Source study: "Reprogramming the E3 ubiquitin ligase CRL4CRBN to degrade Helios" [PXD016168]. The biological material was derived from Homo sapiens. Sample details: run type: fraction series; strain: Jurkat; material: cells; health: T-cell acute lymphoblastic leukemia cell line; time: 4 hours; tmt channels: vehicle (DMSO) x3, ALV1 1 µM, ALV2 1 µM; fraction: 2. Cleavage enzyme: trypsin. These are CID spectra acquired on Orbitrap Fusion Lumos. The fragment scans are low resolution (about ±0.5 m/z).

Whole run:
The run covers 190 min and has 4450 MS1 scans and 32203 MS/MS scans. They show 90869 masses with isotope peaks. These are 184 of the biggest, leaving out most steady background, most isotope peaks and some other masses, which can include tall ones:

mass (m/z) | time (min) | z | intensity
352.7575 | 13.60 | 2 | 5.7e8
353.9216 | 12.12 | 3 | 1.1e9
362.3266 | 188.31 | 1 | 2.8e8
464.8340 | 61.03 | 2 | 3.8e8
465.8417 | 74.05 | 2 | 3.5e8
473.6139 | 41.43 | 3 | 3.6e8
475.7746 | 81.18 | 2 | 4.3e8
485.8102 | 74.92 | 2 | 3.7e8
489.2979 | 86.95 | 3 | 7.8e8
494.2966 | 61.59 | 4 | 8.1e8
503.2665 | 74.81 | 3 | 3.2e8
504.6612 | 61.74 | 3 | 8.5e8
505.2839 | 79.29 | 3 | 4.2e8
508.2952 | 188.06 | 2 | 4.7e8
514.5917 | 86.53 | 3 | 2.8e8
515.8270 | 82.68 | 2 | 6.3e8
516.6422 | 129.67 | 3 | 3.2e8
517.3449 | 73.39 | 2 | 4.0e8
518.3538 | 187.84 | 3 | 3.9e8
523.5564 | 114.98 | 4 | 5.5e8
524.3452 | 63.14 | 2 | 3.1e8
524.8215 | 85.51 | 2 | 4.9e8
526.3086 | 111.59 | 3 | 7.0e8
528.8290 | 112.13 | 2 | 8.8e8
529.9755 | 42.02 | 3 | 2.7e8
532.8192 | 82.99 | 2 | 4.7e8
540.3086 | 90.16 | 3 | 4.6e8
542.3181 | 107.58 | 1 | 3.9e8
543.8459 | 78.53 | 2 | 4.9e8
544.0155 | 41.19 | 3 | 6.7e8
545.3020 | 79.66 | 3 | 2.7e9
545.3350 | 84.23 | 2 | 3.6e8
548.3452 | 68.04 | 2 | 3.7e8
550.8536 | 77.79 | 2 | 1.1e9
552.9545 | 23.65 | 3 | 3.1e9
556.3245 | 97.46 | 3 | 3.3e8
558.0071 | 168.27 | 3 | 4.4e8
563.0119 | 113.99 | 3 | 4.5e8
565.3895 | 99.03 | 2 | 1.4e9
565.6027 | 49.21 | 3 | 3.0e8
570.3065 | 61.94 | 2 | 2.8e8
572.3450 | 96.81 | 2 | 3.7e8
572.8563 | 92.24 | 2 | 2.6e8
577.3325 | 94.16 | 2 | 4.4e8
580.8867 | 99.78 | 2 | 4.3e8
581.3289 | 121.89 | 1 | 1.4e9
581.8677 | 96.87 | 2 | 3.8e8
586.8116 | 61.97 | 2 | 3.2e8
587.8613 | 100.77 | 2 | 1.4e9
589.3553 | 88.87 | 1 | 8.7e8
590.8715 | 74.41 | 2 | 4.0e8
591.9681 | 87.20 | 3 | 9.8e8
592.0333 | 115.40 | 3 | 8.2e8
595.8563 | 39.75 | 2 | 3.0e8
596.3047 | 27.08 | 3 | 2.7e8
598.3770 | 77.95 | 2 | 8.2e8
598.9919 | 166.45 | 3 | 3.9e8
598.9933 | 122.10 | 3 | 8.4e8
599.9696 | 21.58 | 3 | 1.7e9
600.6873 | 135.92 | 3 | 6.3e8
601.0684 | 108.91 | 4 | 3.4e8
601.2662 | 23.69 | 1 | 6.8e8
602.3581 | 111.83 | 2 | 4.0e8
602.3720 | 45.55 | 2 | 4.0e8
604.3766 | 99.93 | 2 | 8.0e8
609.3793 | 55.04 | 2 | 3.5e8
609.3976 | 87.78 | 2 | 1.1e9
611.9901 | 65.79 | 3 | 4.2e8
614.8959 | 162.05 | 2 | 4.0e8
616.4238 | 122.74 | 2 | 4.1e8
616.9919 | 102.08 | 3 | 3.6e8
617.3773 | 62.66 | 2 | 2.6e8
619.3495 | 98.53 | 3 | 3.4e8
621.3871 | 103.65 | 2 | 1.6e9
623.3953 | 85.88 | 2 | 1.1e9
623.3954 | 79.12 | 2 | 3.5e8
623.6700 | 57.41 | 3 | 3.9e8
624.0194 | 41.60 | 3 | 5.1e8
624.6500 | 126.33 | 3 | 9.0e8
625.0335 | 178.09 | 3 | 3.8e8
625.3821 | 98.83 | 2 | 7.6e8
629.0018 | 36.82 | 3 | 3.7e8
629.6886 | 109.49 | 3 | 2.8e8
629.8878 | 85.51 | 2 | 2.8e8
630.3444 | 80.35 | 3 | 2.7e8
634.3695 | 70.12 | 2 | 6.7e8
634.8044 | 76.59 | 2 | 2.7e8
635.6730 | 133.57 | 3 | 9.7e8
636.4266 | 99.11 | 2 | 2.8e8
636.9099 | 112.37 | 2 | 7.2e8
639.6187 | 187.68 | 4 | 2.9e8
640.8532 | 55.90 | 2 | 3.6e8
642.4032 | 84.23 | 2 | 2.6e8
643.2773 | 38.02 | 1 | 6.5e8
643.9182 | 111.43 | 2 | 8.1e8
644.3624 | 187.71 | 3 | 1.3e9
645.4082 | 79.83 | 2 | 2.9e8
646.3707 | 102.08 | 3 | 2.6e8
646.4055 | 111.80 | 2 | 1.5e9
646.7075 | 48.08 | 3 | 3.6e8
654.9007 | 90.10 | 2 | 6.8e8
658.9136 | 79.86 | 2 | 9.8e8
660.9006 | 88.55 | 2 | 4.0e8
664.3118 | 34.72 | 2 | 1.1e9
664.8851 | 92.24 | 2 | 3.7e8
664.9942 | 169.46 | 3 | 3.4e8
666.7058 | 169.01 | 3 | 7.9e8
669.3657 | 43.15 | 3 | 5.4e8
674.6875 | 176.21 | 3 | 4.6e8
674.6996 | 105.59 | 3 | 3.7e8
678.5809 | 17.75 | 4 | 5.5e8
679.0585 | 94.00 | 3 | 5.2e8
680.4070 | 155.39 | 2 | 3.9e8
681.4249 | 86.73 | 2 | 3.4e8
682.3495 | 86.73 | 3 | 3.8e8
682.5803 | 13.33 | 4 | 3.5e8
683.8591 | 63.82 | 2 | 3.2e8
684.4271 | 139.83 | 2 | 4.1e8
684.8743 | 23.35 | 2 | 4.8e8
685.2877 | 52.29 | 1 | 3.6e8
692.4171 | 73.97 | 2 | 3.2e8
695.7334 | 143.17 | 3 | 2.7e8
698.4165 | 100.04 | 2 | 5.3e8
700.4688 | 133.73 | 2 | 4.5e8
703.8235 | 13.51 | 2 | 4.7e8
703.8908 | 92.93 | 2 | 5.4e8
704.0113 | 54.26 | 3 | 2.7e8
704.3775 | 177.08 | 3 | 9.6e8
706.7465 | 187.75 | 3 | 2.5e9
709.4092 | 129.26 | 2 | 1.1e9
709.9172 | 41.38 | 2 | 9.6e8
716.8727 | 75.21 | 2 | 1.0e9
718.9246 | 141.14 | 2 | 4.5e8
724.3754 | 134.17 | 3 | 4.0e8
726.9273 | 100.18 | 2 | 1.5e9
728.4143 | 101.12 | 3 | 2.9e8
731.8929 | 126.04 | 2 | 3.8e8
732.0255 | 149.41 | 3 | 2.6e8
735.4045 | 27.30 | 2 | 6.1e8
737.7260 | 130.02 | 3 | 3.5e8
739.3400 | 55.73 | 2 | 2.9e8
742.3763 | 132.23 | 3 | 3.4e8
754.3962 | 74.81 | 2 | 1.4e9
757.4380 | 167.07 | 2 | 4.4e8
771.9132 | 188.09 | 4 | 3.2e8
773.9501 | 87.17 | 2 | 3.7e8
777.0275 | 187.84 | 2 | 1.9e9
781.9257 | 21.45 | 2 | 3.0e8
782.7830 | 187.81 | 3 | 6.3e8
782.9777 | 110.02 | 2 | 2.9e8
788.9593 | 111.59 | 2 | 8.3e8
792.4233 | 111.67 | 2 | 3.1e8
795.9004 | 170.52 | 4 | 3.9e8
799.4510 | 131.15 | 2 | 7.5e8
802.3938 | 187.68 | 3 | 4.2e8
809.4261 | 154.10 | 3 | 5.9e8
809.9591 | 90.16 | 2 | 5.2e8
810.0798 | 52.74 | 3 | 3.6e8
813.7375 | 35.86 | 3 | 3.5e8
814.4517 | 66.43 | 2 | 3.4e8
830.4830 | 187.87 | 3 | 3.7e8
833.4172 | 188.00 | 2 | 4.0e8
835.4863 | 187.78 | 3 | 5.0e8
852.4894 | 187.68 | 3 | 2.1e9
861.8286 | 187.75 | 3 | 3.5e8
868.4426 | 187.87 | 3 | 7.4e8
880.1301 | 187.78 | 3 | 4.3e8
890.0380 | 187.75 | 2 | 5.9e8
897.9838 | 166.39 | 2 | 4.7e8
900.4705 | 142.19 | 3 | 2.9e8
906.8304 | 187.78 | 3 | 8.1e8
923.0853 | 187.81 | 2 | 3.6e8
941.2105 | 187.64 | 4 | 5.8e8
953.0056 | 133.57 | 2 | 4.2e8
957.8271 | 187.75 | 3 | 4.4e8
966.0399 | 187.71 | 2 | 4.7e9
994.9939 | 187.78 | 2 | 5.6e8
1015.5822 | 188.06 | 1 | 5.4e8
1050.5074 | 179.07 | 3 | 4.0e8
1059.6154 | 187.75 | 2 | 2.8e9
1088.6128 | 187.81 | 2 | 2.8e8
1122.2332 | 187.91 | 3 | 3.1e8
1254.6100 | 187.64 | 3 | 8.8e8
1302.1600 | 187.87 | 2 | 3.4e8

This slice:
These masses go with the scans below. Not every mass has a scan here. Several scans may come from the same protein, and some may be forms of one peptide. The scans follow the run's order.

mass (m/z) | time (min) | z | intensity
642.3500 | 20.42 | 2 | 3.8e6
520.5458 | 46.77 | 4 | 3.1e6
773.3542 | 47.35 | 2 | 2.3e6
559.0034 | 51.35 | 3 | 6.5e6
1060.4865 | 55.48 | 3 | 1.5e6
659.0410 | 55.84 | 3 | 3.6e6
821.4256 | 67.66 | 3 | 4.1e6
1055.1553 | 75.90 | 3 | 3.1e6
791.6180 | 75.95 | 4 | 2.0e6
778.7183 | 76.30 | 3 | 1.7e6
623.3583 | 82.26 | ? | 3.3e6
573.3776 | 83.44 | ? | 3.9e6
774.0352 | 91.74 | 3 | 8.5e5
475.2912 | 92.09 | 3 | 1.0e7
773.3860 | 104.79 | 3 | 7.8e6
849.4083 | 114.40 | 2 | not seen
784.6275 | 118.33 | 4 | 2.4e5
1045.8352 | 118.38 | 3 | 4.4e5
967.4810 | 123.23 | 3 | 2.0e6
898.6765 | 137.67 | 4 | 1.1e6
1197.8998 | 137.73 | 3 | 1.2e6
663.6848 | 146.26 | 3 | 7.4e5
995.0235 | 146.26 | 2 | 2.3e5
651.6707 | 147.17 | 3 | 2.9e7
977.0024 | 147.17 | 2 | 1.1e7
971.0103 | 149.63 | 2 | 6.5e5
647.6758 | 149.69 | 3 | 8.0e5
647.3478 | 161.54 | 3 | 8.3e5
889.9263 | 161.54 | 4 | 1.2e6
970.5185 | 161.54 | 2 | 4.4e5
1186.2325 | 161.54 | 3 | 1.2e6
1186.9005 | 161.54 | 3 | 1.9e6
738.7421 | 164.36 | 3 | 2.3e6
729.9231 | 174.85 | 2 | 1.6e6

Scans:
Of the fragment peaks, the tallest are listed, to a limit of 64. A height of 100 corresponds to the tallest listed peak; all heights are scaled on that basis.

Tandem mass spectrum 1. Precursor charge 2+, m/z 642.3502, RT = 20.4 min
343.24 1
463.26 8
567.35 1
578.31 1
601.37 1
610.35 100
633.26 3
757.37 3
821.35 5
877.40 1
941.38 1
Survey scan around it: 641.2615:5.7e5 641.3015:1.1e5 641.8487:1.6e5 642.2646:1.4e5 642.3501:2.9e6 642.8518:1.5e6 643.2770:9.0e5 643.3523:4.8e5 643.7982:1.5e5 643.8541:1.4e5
What each peak is:
mz,ion
463.26,y2
578.31,y3
941.38,y6
343.24,b1
821.35,b5
633.26,prec-18^2+
Call: (tmt)-LSM(ox)EDSK(tmt)
Conf.: good

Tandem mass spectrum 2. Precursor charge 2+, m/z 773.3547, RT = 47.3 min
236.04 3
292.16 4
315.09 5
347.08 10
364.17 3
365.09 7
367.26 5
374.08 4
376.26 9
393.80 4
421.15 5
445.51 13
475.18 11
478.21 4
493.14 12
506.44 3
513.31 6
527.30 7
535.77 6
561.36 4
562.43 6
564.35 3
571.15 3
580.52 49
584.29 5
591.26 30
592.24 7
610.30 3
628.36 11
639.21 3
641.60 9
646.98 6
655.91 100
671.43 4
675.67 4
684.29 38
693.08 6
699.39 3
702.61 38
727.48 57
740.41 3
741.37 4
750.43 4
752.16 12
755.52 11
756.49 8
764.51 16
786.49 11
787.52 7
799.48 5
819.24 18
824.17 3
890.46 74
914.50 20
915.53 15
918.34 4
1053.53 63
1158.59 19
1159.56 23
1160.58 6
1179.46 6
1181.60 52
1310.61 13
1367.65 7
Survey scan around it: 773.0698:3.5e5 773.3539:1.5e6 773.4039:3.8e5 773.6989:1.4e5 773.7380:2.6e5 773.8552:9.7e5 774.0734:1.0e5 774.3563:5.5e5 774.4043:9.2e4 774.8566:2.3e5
What each peak is:
mz,ion
236.04,y2
365.09,y3
493.14,y4
819.24,y6
918.34,y7
1179.46,y10
367.26,b1
628.36,b4
727.48,b5
890.46,b6
1053.53,b7
1181.60,b8
591.26,b8^2+
1310.61,b9
655.91,b9^2+
1367.65,b10
684.29,b10^2+
347.08,y3-18
475.18,y4-18
639.21,y5-17
610.30,b4-18
699.39,a5
764.51,prec-18^2+
Call: (tmt)-HGGFVYYQEGC(cam)
Conf.: firm

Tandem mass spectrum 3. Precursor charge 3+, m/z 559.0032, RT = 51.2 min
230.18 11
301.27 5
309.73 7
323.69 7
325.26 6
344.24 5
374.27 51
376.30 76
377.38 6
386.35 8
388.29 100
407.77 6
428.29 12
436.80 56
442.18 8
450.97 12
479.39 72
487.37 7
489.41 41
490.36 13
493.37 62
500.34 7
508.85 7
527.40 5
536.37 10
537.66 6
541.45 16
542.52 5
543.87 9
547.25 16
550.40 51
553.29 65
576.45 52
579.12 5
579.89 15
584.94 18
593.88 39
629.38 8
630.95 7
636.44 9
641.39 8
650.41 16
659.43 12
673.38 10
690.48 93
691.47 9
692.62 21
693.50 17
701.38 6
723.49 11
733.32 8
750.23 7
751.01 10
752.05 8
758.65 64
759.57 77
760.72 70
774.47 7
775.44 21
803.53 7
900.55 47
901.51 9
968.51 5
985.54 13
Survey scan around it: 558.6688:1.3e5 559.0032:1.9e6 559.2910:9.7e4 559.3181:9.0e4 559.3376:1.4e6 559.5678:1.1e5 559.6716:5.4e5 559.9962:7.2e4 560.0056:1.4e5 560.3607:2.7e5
What each peak is:
mz,ion
376.30,y1
489.41,y2
576.45,y3
690.48,y4
803.53,y5
900.55,y6
450.97,y6^2+
386.35,b1
323.69,b3^2+
775.44,b4
388.29,b4^2+
436.80,b5^2+
985.54,b6
493.37,b6^2+
550.40,b7^2+
593.88,b8^2+
650.41,b9^2+
673.38,y4-17
636.44,y9-18^2+
629.38,b3-17
541.45,b7-18^2+
584.94,b8-18^2+
641.39,b9-18^2+
553.29,prec-18^3+
377.38,y1 13C
490.36,y2 13C
691.47,y4 13C
901.51,y6 13C
Call: (tmt)-RPYEPINSIK(tmt)
Conf.: firm

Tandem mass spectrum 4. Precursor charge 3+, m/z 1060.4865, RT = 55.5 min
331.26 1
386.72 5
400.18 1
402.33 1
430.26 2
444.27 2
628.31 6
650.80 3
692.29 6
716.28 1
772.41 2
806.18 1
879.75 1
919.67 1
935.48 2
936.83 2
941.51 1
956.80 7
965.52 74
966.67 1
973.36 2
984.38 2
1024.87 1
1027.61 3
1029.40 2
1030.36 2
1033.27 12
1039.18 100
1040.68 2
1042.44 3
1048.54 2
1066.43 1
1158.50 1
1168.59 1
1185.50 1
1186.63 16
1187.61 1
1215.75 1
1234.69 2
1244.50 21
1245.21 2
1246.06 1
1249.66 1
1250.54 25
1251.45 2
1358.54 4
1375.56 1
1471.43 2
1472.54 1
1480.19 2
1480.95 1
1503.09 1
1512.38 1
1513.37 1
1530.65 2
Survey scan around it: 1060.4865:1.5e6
What each peak is:
mz,ion
772.41,y6
386.72,y6^2+
1186.63,y10
650.80,y11^2+
965.52,y17^2+
1244.50,y23^2+
692.29,b4
1048.54,b8
1250.54,b10
1187.61,y10 13C
1251.45,b10 13C
Call: (tmt)-TVM(ox)DGGLESDGPNMTENGLEDESRPQR
Conf.: firm

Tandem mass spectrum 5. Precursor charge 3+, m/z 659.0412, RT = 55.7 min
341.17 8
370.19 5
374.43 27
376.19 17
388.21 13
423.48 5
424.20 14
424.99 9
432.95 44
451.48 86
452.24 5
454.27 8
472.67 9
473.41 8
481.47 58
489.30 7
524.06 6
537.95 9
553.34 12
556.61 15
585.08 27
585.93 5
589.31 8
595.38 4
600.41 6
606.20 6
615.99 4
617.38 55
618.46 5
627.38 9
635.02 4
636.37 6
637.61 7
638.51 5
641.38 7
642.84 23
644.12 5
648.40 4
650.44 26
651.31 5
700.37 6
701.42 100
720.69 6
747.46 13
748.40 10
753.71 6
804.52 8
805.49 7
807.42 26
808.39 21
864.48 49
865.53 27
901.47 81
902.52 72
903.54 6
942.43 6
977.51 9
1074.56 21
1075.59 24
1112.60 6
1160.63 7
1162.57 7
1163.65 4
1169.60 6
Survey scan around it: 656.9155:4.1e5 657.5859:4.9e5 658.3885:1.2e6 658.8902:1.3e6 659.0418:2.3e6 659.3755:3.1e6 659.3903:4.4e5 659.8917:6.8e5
What each peak is:
mz,ion
553.34,y5
650.44,y6
747.46,y7
374.43,y7^2+
804.52,y8
901.47,y9
451.48,y9^2+
556.61,y11^2+
585.08,y12^2+
388.21,b2
807.42,b6
864.48,b7
481.47,b8^2+
1074.56,b9
537.95,b9^2+
370.19,b2-18
432.95,y13^3+ or b7^2+
651.31,y6 13C
865.53,b7 13C
Call: (tmt)-ASPPPQGPLPGPPGALHR
Conf.: firm

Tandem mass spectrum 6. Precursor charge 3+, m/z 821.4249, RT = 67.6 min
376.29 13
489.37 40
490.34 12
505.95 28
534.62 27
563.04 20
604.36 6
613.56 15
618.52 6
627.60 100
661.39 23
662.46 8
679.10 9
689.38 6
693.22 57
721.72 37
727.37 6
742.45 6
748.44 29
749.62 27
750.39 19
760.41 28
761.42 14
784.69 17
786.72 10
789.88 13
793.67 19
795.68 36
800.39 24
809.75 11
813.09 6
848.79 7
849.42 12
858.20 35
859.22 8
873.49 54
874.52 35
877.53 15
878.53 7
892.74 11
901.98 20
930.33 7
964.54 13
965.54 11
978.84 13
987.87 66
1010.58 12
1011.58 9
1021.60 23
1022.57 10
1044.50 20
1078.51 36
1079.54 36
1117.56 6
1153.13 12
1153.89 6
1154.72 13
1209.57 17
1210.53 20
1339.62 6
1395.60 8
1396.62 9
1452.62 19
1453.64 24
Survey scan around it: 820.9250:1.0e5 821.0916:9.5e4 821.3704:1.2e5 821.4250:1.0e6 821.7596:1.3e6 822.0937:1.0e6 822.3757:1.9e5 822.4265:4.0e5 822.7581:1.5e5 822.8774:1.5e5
What each peak is:
mz,ion
376.29,y1
489.37,y2
604.36,y3
661.39,y4
748.44,y5
877.53,y6
964.54,y7
1021.60,y8
1078.51,y9
1209.57,y10
1395.60,y12
1452.62,y13
795.68,y14^2+
689.38,b5
760.41,b6
873.49,b7
1010.58,b8
505.95,b8^2+
534.62,b9^2+
563.04,b10^2+
627.60,b11^2+
693.22,b12^2+
793.67,b15^2+
858.20,b16^2+
987.87,b19^2+
1044.50,b20^2+
742.45,b6-18
618.52,b11-18^2+
721.72,b13^2+ or y20^3+
490.34,y2 13C
662.46,y4 13C
761.42,b6 13C
874.52,b7 13C
1011.58,b8 13C
1022.57,y8 13C
Call: (tmt)-ALTSSALHGGEMGGSESGDLK(tmt)
Conf.: firm

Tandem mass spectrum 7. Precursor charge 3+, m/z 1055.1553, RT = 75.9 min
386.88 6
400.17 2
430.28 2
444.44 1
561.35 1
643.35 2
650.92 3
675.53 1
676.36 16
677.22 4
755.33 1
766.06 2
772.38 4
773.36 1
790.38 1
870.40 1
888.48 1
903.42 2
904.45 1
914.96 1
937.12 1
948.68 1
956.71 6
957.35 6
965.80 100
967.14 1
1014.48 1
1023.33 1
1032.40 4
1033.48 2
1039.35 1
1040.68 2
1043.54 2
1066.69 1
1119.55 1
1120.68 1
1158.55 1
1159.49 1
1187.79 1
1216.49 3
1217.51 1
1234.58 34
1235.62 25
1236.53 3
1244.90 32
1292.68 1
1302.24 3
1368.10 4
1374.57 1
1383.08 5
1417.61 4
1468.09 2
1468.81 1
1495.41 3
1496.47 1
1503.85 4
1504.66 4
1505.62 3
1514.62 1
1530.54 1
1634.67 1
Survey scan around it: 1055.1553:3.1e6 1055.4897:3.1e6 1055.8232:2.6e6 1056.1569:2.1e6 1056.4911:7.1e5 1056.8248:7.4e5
Relative to scan 4, this peptide measures about 15.99 Da lighter. The peaks in common include scan 4's y6^2+, y11^2+, y17^2+ and y23^2+. Moved by the same mass: scan 4's b4 to 676.36, b8 to 1032.40, b10 to 1234.58.
What each peak is:
mz,ion
400.17,y3
643.35,y5
386.88,y6^2+
650.92,y11^2+
965.80,y17^2+
1244.90,y23^2+
1302.24,y24^2+
1417.61,y26^2+
430.28,b2
676.36,b4
903.42,b7
1032.40,b8
1234.58,b10
1383.08,b24^2+
1495.41,b26^2+
677.22,b4 13C
904.45,b7 13C
1033.48,b8 13C
1235.62,b10 13C
Call: (tmt)-TVMDGGLESDGPNMTENGLEDESRPQR
Conf.: firm

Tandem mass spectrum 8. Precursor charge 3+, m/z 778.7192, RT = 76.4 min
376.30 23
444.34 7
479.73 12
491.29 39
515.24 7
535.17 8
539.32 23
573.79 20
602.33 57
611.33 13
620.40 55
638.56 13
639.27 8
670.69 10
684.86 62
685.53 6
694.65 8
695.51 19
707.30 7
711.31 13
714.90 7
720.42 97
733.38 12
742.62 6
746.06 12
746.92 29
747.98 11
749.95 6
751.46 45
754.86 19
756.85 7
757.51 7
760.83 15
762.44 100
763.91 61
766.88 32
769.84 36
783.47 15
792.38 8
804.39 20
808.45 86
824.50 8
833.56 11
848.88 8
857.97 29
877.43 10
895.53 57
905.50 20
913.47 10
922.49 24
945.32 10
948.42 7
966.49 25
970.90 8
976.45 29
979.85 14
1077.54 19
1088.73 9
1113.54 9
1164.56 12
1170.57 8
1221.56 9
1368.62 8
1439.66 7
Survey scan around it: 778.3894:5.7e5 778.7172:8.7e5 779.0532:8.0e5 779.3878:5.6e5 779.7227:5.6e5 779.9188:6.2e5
What each peak is:
mz,ion
376.30,y1
491.29,y2
620.40,y3
751.46,y4
808.45,y5
895.53,y6
966.49,y7
1113.54,y8
1170.57,y9
733.38,b4
804.39,b5
905.50,b6
976.45,b7
1077.54,b8
539.32,b8^2+
1164.56,b9
1221.56,b10
611.33,b10^2+
1368.62,b11
684.86,b11^2+
1439.66,b12
720.42,b12^2+
763.91,b13^2+
857.97,b15^2+
922.49,b16^2+
877.43,y6-18
948.42,y7-18
756.85,y13-18^2+
573.79,b9-18^2+
754.86,b13-18^2+
783.47,b14-18^2+
848.88,b15-18^2+
913.47,b16-18^2+
970.90,b17-18^2+
602.33,b10-18^2+ or y3-18
792.38,b14^2+ or y14-18^2+
Call: (tmt)-EVM(ox)QATATSGFASGMEDK(tmt)
Conf.: firm

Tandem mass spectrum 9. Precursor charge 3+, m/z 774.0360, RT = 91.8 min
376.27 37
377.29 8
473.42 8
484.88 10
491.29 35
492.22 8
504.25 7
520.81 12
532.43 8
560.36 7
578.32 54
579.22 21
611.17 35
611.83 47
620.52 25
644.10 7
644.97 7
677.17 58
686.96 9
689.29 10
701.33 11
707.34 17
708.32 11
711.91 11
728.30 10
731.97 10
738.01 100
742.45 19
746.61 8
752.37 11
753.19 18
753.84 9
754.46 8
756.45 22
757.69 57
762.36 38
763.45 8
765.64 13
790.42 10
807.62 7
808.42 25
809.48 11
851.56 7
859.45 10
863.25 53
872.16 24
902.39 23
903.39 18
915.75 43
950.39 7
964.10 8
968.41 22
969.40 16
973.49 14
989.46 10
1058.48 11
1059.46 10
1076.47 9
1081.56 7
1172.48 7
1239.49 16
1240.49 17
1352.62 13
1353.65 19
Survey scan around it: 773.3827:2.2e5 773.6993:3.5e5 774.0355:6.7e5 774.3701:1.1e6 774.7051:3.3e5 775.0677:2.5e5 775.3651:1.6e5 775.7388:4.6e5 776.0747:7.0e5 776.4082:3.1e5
What each peak is:
mz,ion
376.27,y1
491.29,y2
578.32,y3
707.34,y4
808.42,y5
968.41,y6
484.88,y6^2+
1081.56,y7
902.39,b6
989.46,b7
1076.47,b8
1239.49,b9
620.52,b9^2+
1352.62,b10
677.17,b10^2+
872.16,b13^2+
915.75,b14^2+
473.42,y2-18
560.36,y3-18
790.42,y5-18
950.39,y6-18
1058.48,b8-18
611.17,b9-18^2+
964.10,b15-18^2+
377.29,y1 13C
492.22,y2 13C
579.22,y3 13C
809.48,y5 13C
969.40,y6 13C
Call: (tmt)-EEAEDVSSYLC(cam)TESDK(tmt)
Conf.: firm

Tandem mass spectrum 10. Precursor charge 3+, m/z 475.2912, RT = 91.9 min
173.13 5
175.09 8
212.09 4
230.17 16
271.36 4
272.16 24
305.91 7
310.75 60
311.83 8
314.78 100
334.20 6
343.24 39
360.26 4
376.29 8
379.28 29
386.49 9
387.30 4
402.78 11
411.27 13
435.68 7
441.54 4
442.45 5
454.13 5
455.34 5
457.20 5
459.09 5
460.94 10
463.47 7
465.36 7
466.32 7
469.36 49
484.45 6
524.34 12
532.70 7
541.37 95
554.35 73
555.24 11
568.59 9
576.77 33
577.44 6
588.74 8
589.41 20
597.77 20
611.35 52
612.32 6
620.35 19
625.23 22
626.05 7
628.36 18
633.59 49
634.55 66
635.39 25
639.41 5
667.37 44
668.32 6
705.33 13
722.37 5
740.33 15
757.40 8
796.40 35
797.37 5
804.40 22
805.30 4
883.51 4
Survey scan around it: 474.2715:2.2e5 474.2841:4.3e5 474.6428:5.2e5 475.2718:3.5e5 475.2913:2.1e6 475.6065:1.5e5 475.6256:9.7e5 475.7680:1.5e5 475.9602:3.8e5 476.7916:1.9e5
What each peak is:
mz,ion
175.09,y1
272.16,y2
541.37,y4
628.36,y5
314.78,y5^2+
757.40,y6
379.28,y6^2+
435.68,y7^2+
343.24,b1
554.35,b3
667.37,b4
796.40,b5
883.51,b6
576.77,b8^2+
625.23,b9^2+
411.27,y3-17
524.34,y4-17
639.41,a4
469.36,prec-18^3+
555.24,b3 13C
668.32,b4 13C
797.37,b5 13C
Call: (tmt)-LPNLESLRPR
Conf.: firm

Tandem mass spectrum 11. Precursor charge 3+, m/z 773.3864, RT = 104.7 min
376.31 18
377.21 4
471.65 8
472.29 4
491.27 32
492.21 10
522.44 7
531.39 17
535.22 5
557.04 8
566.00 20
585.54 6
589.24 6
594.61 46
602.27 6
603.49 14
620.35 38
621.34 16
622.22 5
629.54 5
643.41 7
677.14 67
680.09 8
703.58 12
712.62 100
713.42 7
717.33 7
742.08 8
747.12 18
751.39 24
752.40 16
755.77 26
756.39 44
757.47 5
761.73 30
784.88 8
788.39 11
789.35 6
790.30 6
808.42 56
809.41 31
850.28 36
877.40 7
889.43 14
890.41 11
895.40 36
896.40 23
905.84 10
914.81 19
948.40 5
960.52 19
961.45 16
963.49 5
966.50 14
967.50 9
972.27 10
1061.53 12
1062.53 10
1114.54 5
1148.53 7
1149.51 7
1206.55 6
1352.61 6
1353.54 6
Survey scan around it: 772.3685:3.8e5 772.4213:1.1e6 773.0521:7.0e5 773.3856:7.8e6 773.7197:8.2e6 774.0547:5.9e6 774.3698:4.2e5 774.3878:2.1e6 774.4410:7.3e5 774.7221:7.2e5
Relative to scan 8, the neutral mass is about 16.00 Da lighter. The peaks in common include that scan's y1, y2, y3, y4, y5, y6 and y7. Shifted by that mass: scan 8's b4 to 717.33, b5 to 788.39, b6 to 889.43, b7 to 960.52, b8 to 1061.53.
What each peak is:
mz,ion
376.31,y1
491.27,y2
620.35,y3
751.39,y4
808.42,y5
895.40,y6
966.50,y7
629.54,y10^2+
680.09,y11^2+
589.24,b3
717.33,b4
788.39,b5
889.43,b6
960.52,b7
1061.53,b8
531.39,b8^2+
1148.53,b9
603.49,b10^2+
1352.61,b11
677.14,b11^2+
712.62,b12^2+
755.77,b13^2+
784.88,b14^2+
850.28,b15^2+
914.81,b16^2+
602.27,y3-18
877.40,y6-18
948.40,y7-18
566.00,b9-18^2+
594.61,b10-18^2+
703.58,b12-18^2+
747.12,b13-18^2+
377.21,y1 13C
492.21,y2 13C
621.34,y3 13C
789.35,b5 13C
809.41,y5 13C
896.40,y6 13C
967.50,y7 13C
1062.53,b8 13C
1353.54,b11 13C
Call: (tmt)-EVMQATATSGFASGMEDK(tmt)
Conf.: firm

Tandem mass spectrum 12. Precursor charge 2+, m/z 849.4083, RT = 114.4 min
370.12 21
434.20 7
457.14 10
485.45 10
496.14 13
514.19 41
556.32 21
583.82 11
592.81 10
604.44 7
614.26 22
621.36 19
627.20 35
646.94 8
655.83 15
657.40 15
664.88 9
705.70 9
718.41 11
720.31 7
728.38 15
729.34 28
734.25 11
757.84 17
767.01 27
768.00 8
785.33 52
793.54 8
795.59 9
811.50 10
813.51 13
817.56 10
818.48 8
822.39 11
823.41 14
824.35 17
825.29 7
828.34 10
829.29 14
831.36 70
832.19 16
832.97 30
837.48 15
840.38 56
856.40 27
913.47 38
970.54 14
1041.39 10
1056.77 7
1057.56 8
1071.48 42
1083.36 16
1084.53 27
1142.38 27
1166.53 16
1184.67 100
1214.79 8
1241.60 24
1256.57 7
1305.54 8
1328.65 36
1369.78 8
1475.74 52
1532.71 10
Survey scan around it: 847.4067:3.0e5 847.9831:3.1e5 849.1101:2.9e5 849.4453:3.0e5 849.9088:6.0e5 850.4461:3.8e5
What each peak is:
mz,ion
370.12,y3
457.14,y4
514.19,y5
627.20,y6
728.38,y7
785.33,y8
1041.39,y11
1142.38,y12
1305.54,y13
556.32,b2
657.40,b3
856.40,b5
970.54,b7
1071.48,b8
1184.67,b9
1241.60,b10
1328.65,b11
1475.74,b12
1532.71,b13
496.14,y5-18
824.35,y9-18
1166.53,b9-18
828.34,a5
913.47,b6 or y10
840.38,prec-18^2+
825.29,y9-18 13C
Call: (tmt)-YYTQAGGTLGSFGM(ox)
Conf.: firm

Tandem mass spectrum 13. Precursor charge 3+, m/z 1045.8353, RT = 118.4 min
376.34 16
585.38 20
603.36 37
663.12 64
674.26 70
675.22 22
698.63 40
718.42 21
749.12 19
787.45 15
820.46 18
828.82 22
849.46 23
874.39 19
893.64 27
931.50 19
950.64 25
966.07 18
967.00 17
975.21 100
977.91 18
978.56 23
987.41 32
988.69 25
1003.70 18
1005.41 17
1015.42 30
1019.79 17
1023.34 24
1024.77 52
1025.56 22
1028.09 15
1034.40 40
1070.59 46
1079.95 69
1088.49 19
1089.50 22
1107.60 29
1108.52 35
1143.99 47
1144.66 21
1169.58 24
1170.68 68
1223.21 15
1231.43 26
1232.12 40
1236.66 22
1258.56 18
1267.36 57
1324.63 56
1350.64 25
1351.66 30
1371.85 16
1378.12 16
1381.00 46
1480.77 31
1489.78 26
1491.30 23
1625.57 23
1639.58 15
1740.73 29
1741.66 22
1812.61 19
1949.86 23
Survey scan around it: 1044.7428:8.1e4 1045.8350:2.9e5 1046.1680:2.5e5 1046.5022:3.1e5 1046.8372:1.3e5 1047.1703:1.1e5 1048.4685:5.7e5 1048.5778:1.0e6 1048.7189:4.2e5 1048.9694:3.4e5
What each peak is:
mz,ion
376.34,y1
603.36,y3
718.42,y4
849.46,y5
978.56,y6
1107.60,y7
1236.66,y8
1350.64,y9
1639.58,y11
820.46,y11^2+
1740.73,y12
975.21,y14^2+
1024.77,y15^2+
1231.43,y19^2+
674.26,b4
787.45,b5
874.39,b6
987.41,b7
1088.49,b8
1324.63,b10
663.12,b10^2+
698.63,b11^2+
749.12,b12^2+
828.82,b13^2+
893.64,b14^2+
950.64,b15^2+
1015.42,b16^2+
1079.95,b17^2+
1143.99,b18^2+
1267.36,b20^2+
1381.00,b22^2+
585.38,y3-18
1089.50,y7-18
966.07,y14-18^2+
1169.58,b9-18
1070.59,b17-18^2+ or b8-18
675.22,b4 13C
1741.66,y12 13C
Call: (tmt)-AEEDLSITVHATC(cam)ENEEEMDNLK(tmt)
Conf.: firm

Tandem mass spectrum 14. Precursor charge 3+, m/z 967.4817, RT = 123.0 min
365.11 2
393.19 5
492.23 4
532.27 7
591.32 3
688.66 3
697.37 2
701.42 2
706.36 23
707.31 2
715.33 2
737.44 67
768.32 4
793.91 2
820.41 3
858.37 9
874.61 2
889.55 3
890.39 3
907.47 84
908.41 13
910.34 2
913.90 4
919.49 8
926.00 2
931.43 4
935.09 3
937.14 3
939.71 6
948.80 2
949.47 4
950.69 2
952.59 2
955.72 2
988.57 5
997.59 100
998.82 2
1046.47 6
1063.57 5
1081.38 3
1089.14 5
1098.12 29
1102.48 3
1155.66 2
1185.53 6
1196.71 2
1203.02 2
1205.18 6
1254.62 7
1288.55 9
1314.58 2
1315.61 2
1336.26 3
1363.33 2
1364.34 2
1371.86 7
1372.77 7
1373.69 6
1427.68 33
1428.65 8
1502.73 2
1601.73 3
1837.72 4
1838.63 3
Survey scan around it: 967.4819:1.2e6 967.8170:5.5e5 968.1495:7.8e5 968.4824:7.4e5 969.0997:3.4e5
What each peak is:
mz,ion
697.37,y6
1185.53,y10
1314.58,y11
1427.68,y12
1837.72,y16
919.49,y16^2+
1098.12,y19^2+
1155.66,y20^2+
1205.18,y21^2+
1254.62,y22^2+
393.19,b1
492.23,b2
591.32,b3
706.36,b4
820.41,b5
1063.57,b7
532.27,b7^2+
737.44,b11^2+
793.91,b12^2+
858.37,b13^2+
1102.48,b17^2+
1203.02,b19^2+
1089.14,y19-18^2+
907.47,y8 or b6
997.59,y17^2+ or b15^2+
707.31,b4 13C
1315.61,y11 13C
1428.65,y12 13C
1838.63,y16 13C
Call: (tmt)-YVVDNSRPPTDLEYDPLSNYSAR
Conf.: firm

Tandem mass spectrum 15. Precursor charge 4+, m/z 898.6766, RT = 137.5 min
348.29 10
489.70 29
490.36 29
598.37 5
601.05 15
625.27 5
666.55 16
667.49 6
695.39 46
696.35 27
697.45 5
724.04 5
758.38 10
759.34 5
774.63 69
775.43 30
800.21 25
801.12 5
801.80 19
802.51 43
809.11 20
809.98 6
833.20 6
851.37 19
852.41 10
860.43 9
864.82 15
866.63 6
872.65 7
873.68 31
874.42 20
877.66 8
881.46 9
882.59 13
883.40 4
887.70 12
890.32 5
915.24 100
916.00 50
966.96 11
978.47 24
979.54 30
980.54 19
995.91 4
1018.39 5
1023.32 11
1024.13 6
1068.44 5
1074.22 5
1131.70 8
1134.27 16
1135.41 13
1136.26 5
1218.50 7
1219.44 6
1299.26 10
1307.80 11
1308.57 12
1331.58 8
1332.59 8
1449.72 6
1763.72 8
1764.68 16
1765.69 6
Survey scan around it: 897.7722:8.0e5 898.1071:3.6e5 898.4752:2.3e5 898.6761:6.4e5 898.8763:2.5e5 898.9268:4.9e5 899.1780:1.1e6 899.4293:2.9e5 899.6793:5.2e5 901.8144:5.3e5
What each peak is:
mz,ion
598.37,y6
695.39,y7
348.29,y7^2+
881.46,y9
978.47,y10
489.70,y10^2+
801.80,y16^2+
866.63,y17^2+
915.24,y18^2+
979.54,y19^2+
1023.32,y20^2+
758.38,b5
1018.39,b7
1218.50,b9
1331.58,b10
666.55,b10^2+
724.04,b11^2+
774.63,b12^2+
1763.72,b14
882.59,b14^2+
995.91,b16^2+
1307.80,b22^2+
696.35,y7 13C
759.34,b5 13C
1219.44,b9 13C
1332.59,b10 13C
Call: (tmt)-DPDSNPYSLLDTSEPEPPVDSEPGEPPPASAR
Conf.: good

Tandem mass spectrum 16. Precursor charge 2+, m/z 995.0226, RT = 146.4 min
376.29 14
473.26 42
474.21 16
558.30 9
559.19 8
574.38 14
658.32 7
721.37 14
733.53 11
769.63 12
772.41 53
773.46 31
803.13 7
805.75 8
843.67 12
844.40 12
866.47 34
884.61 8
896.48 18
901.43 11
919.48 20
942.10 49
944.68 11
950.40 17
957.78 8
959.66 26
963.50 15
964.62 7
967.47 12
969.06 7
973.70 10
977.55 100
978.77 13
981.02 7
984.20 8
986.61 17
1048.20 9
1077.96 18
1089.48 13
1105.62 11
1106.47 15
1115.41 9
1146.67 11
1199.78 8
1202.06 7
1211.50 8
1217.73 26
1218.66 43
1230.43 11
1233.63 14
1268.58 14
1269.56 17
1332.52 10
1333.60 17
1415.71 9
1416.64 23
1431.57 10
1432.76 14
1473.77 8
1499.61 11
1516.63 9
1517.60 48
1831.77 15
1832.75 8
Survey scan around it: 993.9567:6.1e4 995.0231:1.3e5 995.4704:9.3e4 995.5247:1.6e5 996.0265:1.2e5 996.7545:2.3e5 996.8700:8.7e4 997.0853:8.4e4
What each peak is:
mz,ion
376.29,y1
473.26,y2
574.38,y3
721.37,y4
884.61,y5
1217.73,y8
1332.52,y9
1431.57,y10
558.30,b3
772.41,b5
901.43,b6
1105.62,b8
1268.58,b9
1415.71,b10
1516.63,b11
866.47,y5-18
1199.78,y8-18
1499.61,b11-17
474.21,y2 13C
773.46,b5 13C
Call: (tmt)-DNVVDEGFYFTPK(tmt)
Conf.: firm

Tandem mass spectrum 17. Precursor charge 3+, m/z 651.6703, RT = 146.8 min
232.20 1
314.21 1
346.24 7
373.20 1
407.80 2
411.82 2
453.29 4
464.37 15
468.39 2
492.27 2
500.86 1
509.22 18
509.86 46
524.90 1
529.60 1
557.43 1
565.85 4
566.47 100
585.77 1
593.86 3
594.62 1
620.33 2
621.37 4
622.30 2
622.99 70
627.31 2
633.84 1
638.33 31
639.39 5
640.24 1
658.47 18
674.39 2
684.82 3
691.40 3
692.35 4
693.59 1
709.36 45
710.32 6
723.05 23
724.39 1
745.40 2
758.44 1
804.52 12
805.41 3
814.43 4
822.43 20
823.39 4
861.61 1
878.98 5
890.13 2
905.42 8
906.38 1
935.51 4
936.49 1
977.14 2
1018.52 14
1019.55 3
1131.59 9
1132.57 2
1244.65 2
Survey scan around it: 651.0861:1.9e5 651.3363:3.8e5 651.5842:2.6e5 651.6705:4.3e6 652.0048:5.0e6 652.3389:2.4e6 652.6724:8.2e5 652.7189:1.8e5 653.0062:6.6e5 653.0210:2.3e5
What each peak is:
mz,ion
346.24,y3
509.22,y4
638.33,y5
709.36,y6
822.43,y7
411.82,y7^2+
935.51,y8
468.39,y8^2+
674.39,b4
745.40,b5
905.42,b6
1018.52,b7
509.86,b7^2+
1131.59,b8
566.47,b8^2+
1244.65,b9
622.99,b9^2+
658.47,b10^2+
723.05,b11^2+
804.52,b12^2+
890.13,b14^2+
621.37,y5-17
691.40,y6-18
692.35,y6-17
622.30,y5-17 13C
639.39,y5 13C
710.32,y6 13C
823.39,y7 13C
906.38,b6 13C
936.49,y8 13C
1019.55,b7 13C
1132.57,b8 13C
Call: (tmt)-TVDEAC(cam)LLLAEYNGR
Conf.: firm

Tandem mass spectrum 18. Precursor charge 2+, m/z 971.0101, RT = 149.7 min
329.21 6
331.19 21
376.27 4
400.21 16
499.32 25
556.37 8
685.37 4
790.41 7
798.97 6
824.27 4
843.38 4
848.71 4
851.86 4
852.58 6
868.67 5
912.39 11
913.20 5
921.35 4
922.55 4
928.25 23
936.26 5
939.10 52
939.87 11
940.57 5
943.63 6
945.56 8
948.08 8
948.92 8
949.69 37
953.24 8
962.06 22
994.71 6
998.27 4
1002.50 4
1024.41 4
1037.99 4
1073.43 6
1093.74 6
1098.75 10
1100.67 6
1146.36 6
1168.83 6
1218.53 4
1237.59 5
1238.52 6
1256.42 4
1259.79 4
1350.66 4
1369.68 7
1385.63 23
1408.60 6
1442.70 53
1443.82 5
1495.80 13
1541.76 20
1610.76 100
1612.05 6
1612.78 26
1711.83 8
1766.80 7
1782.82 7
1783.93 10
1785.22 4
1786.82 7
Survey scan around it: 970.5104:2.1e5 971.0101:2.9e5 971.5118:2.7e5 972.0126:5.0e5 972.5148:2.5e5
What each peak is:
mz,ion
331.19,y3
843.38,y7
1073.43,y9
1385.63,y12
1442.70,y13
1541.76,y14
1612.78,y15
329.21,b1
400.21,b2
499.32,b3
556.37,b4
1098.75,b9
1495.80,b12
1610.76,b13
1766.80,b15
949.69,b8-18
962.06,prec-18^2+
1443.82,y13 13C
Call: (tmt)-VAVGPNTVMSFYN(deam)GVR
Conf.: firm

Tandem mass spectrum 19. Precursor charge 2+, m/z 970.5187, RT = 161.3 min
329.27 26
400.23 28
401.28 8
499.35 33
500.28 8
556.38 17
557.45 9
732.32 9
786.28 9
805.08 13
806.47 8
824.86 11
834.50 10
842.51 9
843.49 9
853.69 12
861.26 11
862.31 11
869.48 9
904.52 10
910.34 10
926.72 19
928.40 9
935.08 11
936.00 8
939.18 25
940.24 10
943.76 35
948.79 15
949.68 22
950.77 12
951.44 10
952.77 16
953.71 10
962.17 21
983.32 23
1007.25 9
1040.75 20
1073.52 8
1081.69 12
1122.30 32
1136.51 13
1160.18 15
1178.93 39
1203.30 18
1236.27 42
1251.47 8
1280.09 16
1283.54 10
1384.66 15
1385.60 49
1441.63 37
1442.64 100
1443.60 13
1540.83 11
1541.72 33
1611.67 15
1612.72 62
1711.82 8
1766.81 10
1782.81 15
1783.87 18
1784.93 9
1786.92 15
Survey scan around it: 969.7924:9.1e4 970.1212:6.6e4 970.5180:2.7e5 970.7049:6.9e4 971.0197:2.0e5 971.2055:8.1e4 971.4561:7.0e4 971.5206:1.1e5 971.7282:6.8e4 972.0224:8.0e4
Relative to scan 18, the neutral mass is about 0.98 Da lighter. Shared peaks include that scan's b1, b2, b3 and b4.
What each peak is:
mz,ion
842.51,y7
1384.66,y12
1441.63,y13
1540.83,y14
1611.67,y15
806.47,y15^2+
329.27,b1
400.23,b2
499.35,b3
556.38,b4
401.28,b2 13C
500.28,b3 13C
Call: (tmt)-VAVGPNTVMSFYNGVR
Conf.: good

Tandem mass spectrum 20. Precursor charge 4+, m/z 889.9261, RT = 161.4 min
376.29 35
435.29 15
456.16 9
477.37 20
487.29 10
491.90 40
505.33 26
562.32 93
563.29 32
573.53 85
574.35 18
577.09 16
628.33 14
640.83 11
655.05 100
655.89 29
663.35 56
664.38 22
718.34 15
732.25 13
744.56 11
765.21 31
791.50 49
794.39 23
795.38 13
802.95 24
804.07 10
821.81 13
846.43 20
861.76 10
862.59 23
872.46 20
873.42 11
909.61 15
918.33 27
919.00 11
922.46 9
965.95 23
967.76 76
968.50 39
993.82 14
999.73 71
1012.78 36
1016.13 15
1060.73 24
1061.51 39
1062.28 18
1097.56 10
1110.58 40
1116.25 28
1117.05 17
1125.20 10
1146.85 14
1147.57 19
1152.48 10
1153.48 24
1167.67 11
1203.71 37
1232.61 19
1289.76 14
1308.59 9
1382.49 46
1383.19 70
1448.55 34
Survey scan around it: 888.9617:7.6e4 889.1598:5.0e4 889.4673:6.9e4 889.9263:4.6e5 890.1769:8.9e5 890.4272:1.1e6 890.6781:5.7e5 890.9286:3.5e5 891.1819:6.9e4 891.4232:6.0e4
What each peak is:
mz,ion
376.29,y1
505.33,y2
562.32,y3
663.35,y4
794.39,y5
1125.20,y20^2+
435.29,b5^2+
491.90,b6^2+
573.53,b7^2+
1308.59,b8
655.05,b8^2+
967.76,b15^2+
1060.73,b17^2+
1382.49,b23^2+
487.29,y2-18
861.76,y14^2+ or b13^2+
918.33,b14^2+ or y15^2+
563.29,y3 13C
664.38,y4 13C
795.38,y5 13C
Call: (tmt)-HGVC(cam)WIYYPDGGSLVGEVNEDGEMTGEK(tmt)
Conf.: good

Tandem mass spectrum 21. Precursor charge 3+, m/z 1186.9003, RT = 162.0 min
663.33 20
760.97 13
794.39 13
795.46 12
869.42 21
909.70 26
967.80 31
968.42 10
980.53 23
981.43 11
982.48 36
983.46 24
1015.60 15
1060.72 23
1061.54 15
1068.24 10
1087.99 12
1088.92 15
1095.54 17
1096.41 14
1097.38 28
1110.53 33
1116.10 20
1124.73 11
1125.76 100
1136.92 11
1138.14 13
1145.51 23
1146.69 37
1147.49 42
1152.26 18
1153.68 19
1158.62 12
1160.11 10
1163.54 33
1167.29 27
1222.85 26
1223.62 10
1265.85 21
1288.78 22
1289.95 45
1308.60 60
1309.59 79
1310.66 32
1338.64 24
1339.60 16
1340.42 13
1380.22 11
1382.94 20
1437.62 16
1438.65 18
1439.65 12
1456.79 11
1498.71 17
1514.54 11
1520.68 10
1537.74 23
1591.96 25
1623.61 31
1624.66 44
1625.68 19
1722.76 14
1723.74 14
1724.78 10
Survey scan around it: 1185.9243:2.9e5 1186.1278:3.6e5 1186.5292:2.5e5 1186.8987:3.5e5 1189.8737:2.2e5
What each peak is:
mz,ion
663.33,y4
794.39,y5
980.53,y7
1095.54,y8
1338.64,y10
1437.62,y11
1623.61,y13
1722.76,y14
869.42,b5
982.48,b6
1145.51,b7
1308.60,b8
1520.68,b10
760.97,b10^2+
967.80,b15^2+
1060.72,b17^2+
1110.53,b18^2+
1167.29,b19^2+
1438.65,b24-18^2+
981.43,y7 13C
983.46,b6 13C
1096.41,y8 13C
1339.60,y10 13C
1723.74,y14 13C
Call: (tmt)-HGVC(cam)WIYYPDGGSLVGEVNEDGEMTGEK(tmt) as its M+2 isotope
Conf.: tentative
Other candidates: (tmt)-HGVC(cam)WIYYPDGGSLVGEVN(deam)EDGEMTGEK(tmt) as its M+1 isotope (tentative)

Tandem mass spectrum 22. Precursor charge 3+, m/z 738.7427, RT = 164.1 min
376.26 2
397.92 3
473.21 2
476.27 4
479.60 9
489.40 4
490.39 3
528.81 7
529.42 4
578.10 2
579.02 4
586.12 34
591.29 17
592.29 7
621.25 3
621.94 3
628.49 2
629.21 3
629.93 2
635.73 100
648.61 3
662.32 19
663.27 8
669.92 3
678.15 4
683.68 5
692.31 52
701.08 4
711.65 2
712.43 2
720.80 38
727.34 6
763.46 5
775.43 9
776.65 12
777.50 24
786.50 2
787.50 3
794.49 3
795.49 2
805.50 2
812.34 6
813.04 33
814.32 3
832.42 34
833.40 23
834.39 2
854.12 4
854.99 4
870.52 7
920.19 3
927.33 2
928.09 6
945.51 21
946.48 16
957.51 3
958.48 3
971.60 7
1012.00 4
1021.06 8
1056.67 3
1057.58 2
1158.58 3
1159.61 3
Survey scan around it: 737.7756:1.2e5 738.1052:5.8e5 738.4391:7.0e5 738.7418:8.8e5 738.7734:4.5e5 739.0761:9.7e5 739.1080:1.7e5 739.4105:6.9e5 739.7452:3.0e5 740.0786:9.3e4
What each peak is:
mz,ion
476.27,y4
591.29,y5
662.32,y6
775.43,y7
832.42,y8
945.51,y9
1158.58,y11
794.49,b5
957.51,b6
479.60,b6^2+
1056.67,b7
586.12,b8^2+
635.73,b9^2+
692.31,b10^2+
720.80,b11^2+
592.29,y5 13C
663.27,y6 13C
833.40,y8 13C
946.48,y9 13C
1057.58,b7 13C
Call: (tmt)-HSNLLYVNVIGLADDSVR
Conf.: firm

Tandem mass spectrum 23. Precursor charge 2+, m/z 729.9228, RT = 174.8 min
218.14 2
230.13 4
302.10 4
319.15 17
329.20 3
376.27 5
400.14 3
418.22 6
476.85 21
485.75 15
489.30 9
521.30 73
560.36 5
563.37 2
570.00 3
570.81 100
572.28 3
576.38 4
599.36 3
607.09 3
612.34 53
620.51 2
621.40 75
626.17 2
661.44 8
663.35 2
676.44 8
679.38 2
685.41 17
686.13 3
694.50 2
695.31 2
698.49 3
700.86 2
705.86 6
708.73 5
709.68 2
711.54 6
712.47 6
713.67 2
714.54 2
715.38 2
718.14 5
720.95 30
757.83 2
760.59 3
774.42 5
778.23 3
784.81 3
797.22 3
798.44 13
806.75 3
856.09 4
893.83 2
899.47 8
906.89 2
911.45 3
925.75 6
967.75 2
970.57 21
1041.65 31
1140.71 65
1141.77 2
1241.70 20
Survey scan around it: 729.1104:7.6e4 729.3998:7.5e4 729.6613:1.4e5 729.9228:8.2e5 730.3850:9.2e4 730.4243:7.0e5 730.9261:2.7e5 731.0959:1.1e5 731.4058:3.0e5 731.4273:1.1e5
What each peak is:
mz,ion
218.14,y2
319.15,y3
418.22,y4
489.30,y5
560.36,y6
661.44,y7
774.42,y8
685.41,b4
798.44,b5
899.47,b6
970.57,b7
1041.65,b8
1140.71,b9
1241.70,b10
302.10,y3-17
400.14,y4-18
720.95,prec-18^2+
1141.77,b9 13C
Call: (tmt)-INEVLTAAVTQA
Conf.: firm

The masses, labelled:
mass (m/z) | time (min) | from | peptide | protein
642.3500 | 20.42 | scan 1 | (tmt)-LSM(ox)EDSK(tmt) | RPRD1B
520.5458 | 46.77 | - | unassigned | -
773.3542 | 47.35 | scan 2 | (tmt)-HGGFVYYQEGC(cam) | PREPL
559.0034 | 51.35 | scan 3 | (tmt)-RPYEPINSIK(tmt) | GTF3C2
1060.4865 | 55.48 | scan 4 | (tmt)-TVM(ox)DGGLESDGPNMTENGLEDESRPQR | FXR2
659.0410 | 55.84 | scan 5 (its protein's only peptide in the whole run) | (tmt)-ASPPPQGPLPGPPGALHR | OTUD5 (rests on one peptide)
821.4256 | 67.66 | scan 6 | (tmt)-ALTSSALHGGEMGGSESGDLK(tmt) | KANSL1
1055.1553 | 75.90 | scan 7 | (tmt)-TVMDGGLESDGPNMTENGLEDESRPQR | FXR2
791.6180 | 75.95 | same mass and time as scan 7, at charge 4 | (tmt)-TVMDGGLESDGPNMTENGLEDESRPQR | FXR2
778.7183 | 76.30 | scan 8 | (tmt)-EVM(ox)QATATSGFASGMEDK(tmt) | WAC
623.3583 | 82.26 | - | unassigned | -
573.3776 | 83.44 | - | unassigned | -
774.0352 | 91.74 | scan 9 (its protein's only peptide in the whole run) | (tmt)-EEAEDVSSYLC(cam)TESDK(tmt) | MAPK8IP3 (rests on one peptide)
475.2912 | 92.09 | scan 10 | (tmt)-LPNLESLRPR | KANSL1
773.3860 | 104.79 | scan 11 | (tmt)-EVMQATATSGFASGMEDK(tmt) | WAC
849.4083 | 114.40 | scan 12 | (tmt)-YYTQAGGTLGSFGM(ox) | TUBGCP4
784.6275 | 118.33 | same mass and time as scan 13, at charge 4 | (tmt)-AEEDLSITVHATC(cam)ENEEEMDNLK(tmt) | ITGA4
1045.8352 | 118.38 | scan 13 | (tmt)-AEEDLSITVHATC(cam)ENEEEMDNLK(tmt) | ITGA4
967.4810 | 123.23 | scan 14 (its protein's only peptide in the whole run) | (tmt)-YVVDNSRPPTDLEYDPLSNYSAR | REXO1 (rests on one peptide)
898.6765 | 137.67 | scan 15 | (tmt)-DPDSNPYSLLDTSEPEPPVDSEPGEPPPASAR | FXR2
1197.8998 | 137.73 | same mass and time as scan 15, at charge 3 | (tmt)-DPDSNPYSLLDTSEPEPPVDSEPGEPPPASAR | FXR2
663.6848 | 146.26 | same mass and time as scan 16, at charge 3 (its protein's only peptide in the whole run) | (tmt)-DNVVDEGFYFTPK(tmt) | DGCR2 (rests on one peptide)
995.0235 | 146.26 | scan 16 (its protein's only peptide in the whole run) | (tmt)-DNVVDEGFYFTPK(tmt) | DGCR2 (rests on one peptide)
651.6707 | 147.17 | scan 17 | (tmt)-TVDEAC(cam)LLLAEYNGR | RPRD1B
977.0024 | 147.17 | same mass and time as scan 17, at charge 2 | (tmt)-TVDEAC(cam)LLLAEYNGR | RPRD1B
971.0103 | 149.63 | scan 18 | (tmt)-VAVGPNTVMSFYN(deam)GVR | SETD7
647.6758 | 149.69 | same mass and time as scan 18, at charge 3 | (tmt)-VAVGPNTVMSFYN(deam)GVR | SETD7
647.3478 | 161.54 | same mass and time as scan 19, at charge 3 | (tmt)-VAVGPNTVMSFYNGVR | SETD7
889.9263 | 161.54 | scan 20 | (tmt)-HGVC(cam)WIYYPDGGSLVGEVNEDGEMTGEK(tmt) | SETD7
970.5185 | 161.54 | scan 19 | (tmt)-VAVGPNTVMSFYNGVR | SETD7
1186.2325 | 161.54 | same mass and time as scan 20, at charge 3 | (tmt)-HGVC(cam)WIYYPDGGSLVGEVNEDGEMTGEK(tmt) | SETD7
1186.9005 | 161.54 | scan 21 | (tmt)-HGVC(cam)WIYYPDGGSLVGEVNEDGEMTGEK(tmt) as its M+2 isotope (uncertain) | SETD7
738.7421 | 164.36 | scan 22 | (tmt)-HSNLLYVNVIGLADDSVR | PREPL
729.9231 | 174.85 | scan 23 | (tmt)-INEVLTAAVTQA | WAC

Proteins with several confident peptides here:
- Scans 1 and 17: 2 peptides of Regulation of nuclear pre-mRNA domain-containing protein 1B (RPRD1B, Q9NQG5). These scans cover residues 127-133 and 229-243 of its 326 residues.
- Scans 2 and 22: 2 peptides of Prolyl endopeptidase-like (PREPL, Q4J6C6). These scans cover residues 117-127 and 365-382 of its 727 residues.
- Scans 4, 7 and 15: 2 peptides of RNA-binding protein FXR2 (FXR2, P51116). These scans cover residues 513-544 and 558-584 of its 673 residues.
- Scans 6 and 10: 2 peptides of KAT8 regulatory NSL complex subunit 1 (KANSL1, Q7Z3B3). These scans cover residues 182-202 and 332-341 of its 1105 residues.
- Scans 8, 11 and 23: 2 peptides of WW domain-containing adapter protein with coiled-coil (WAC, Q9BTA9). These scans cover residues 190-207 and 386-397 of its 647 residues.
- Scans 18, 19, 20 and 21: 2 peptides of Histone-lysine N-methyltransferase SETD7 (SETD7, Q8WTS6). These scans cover residues 116-143 and 234-249 of its 366 residues.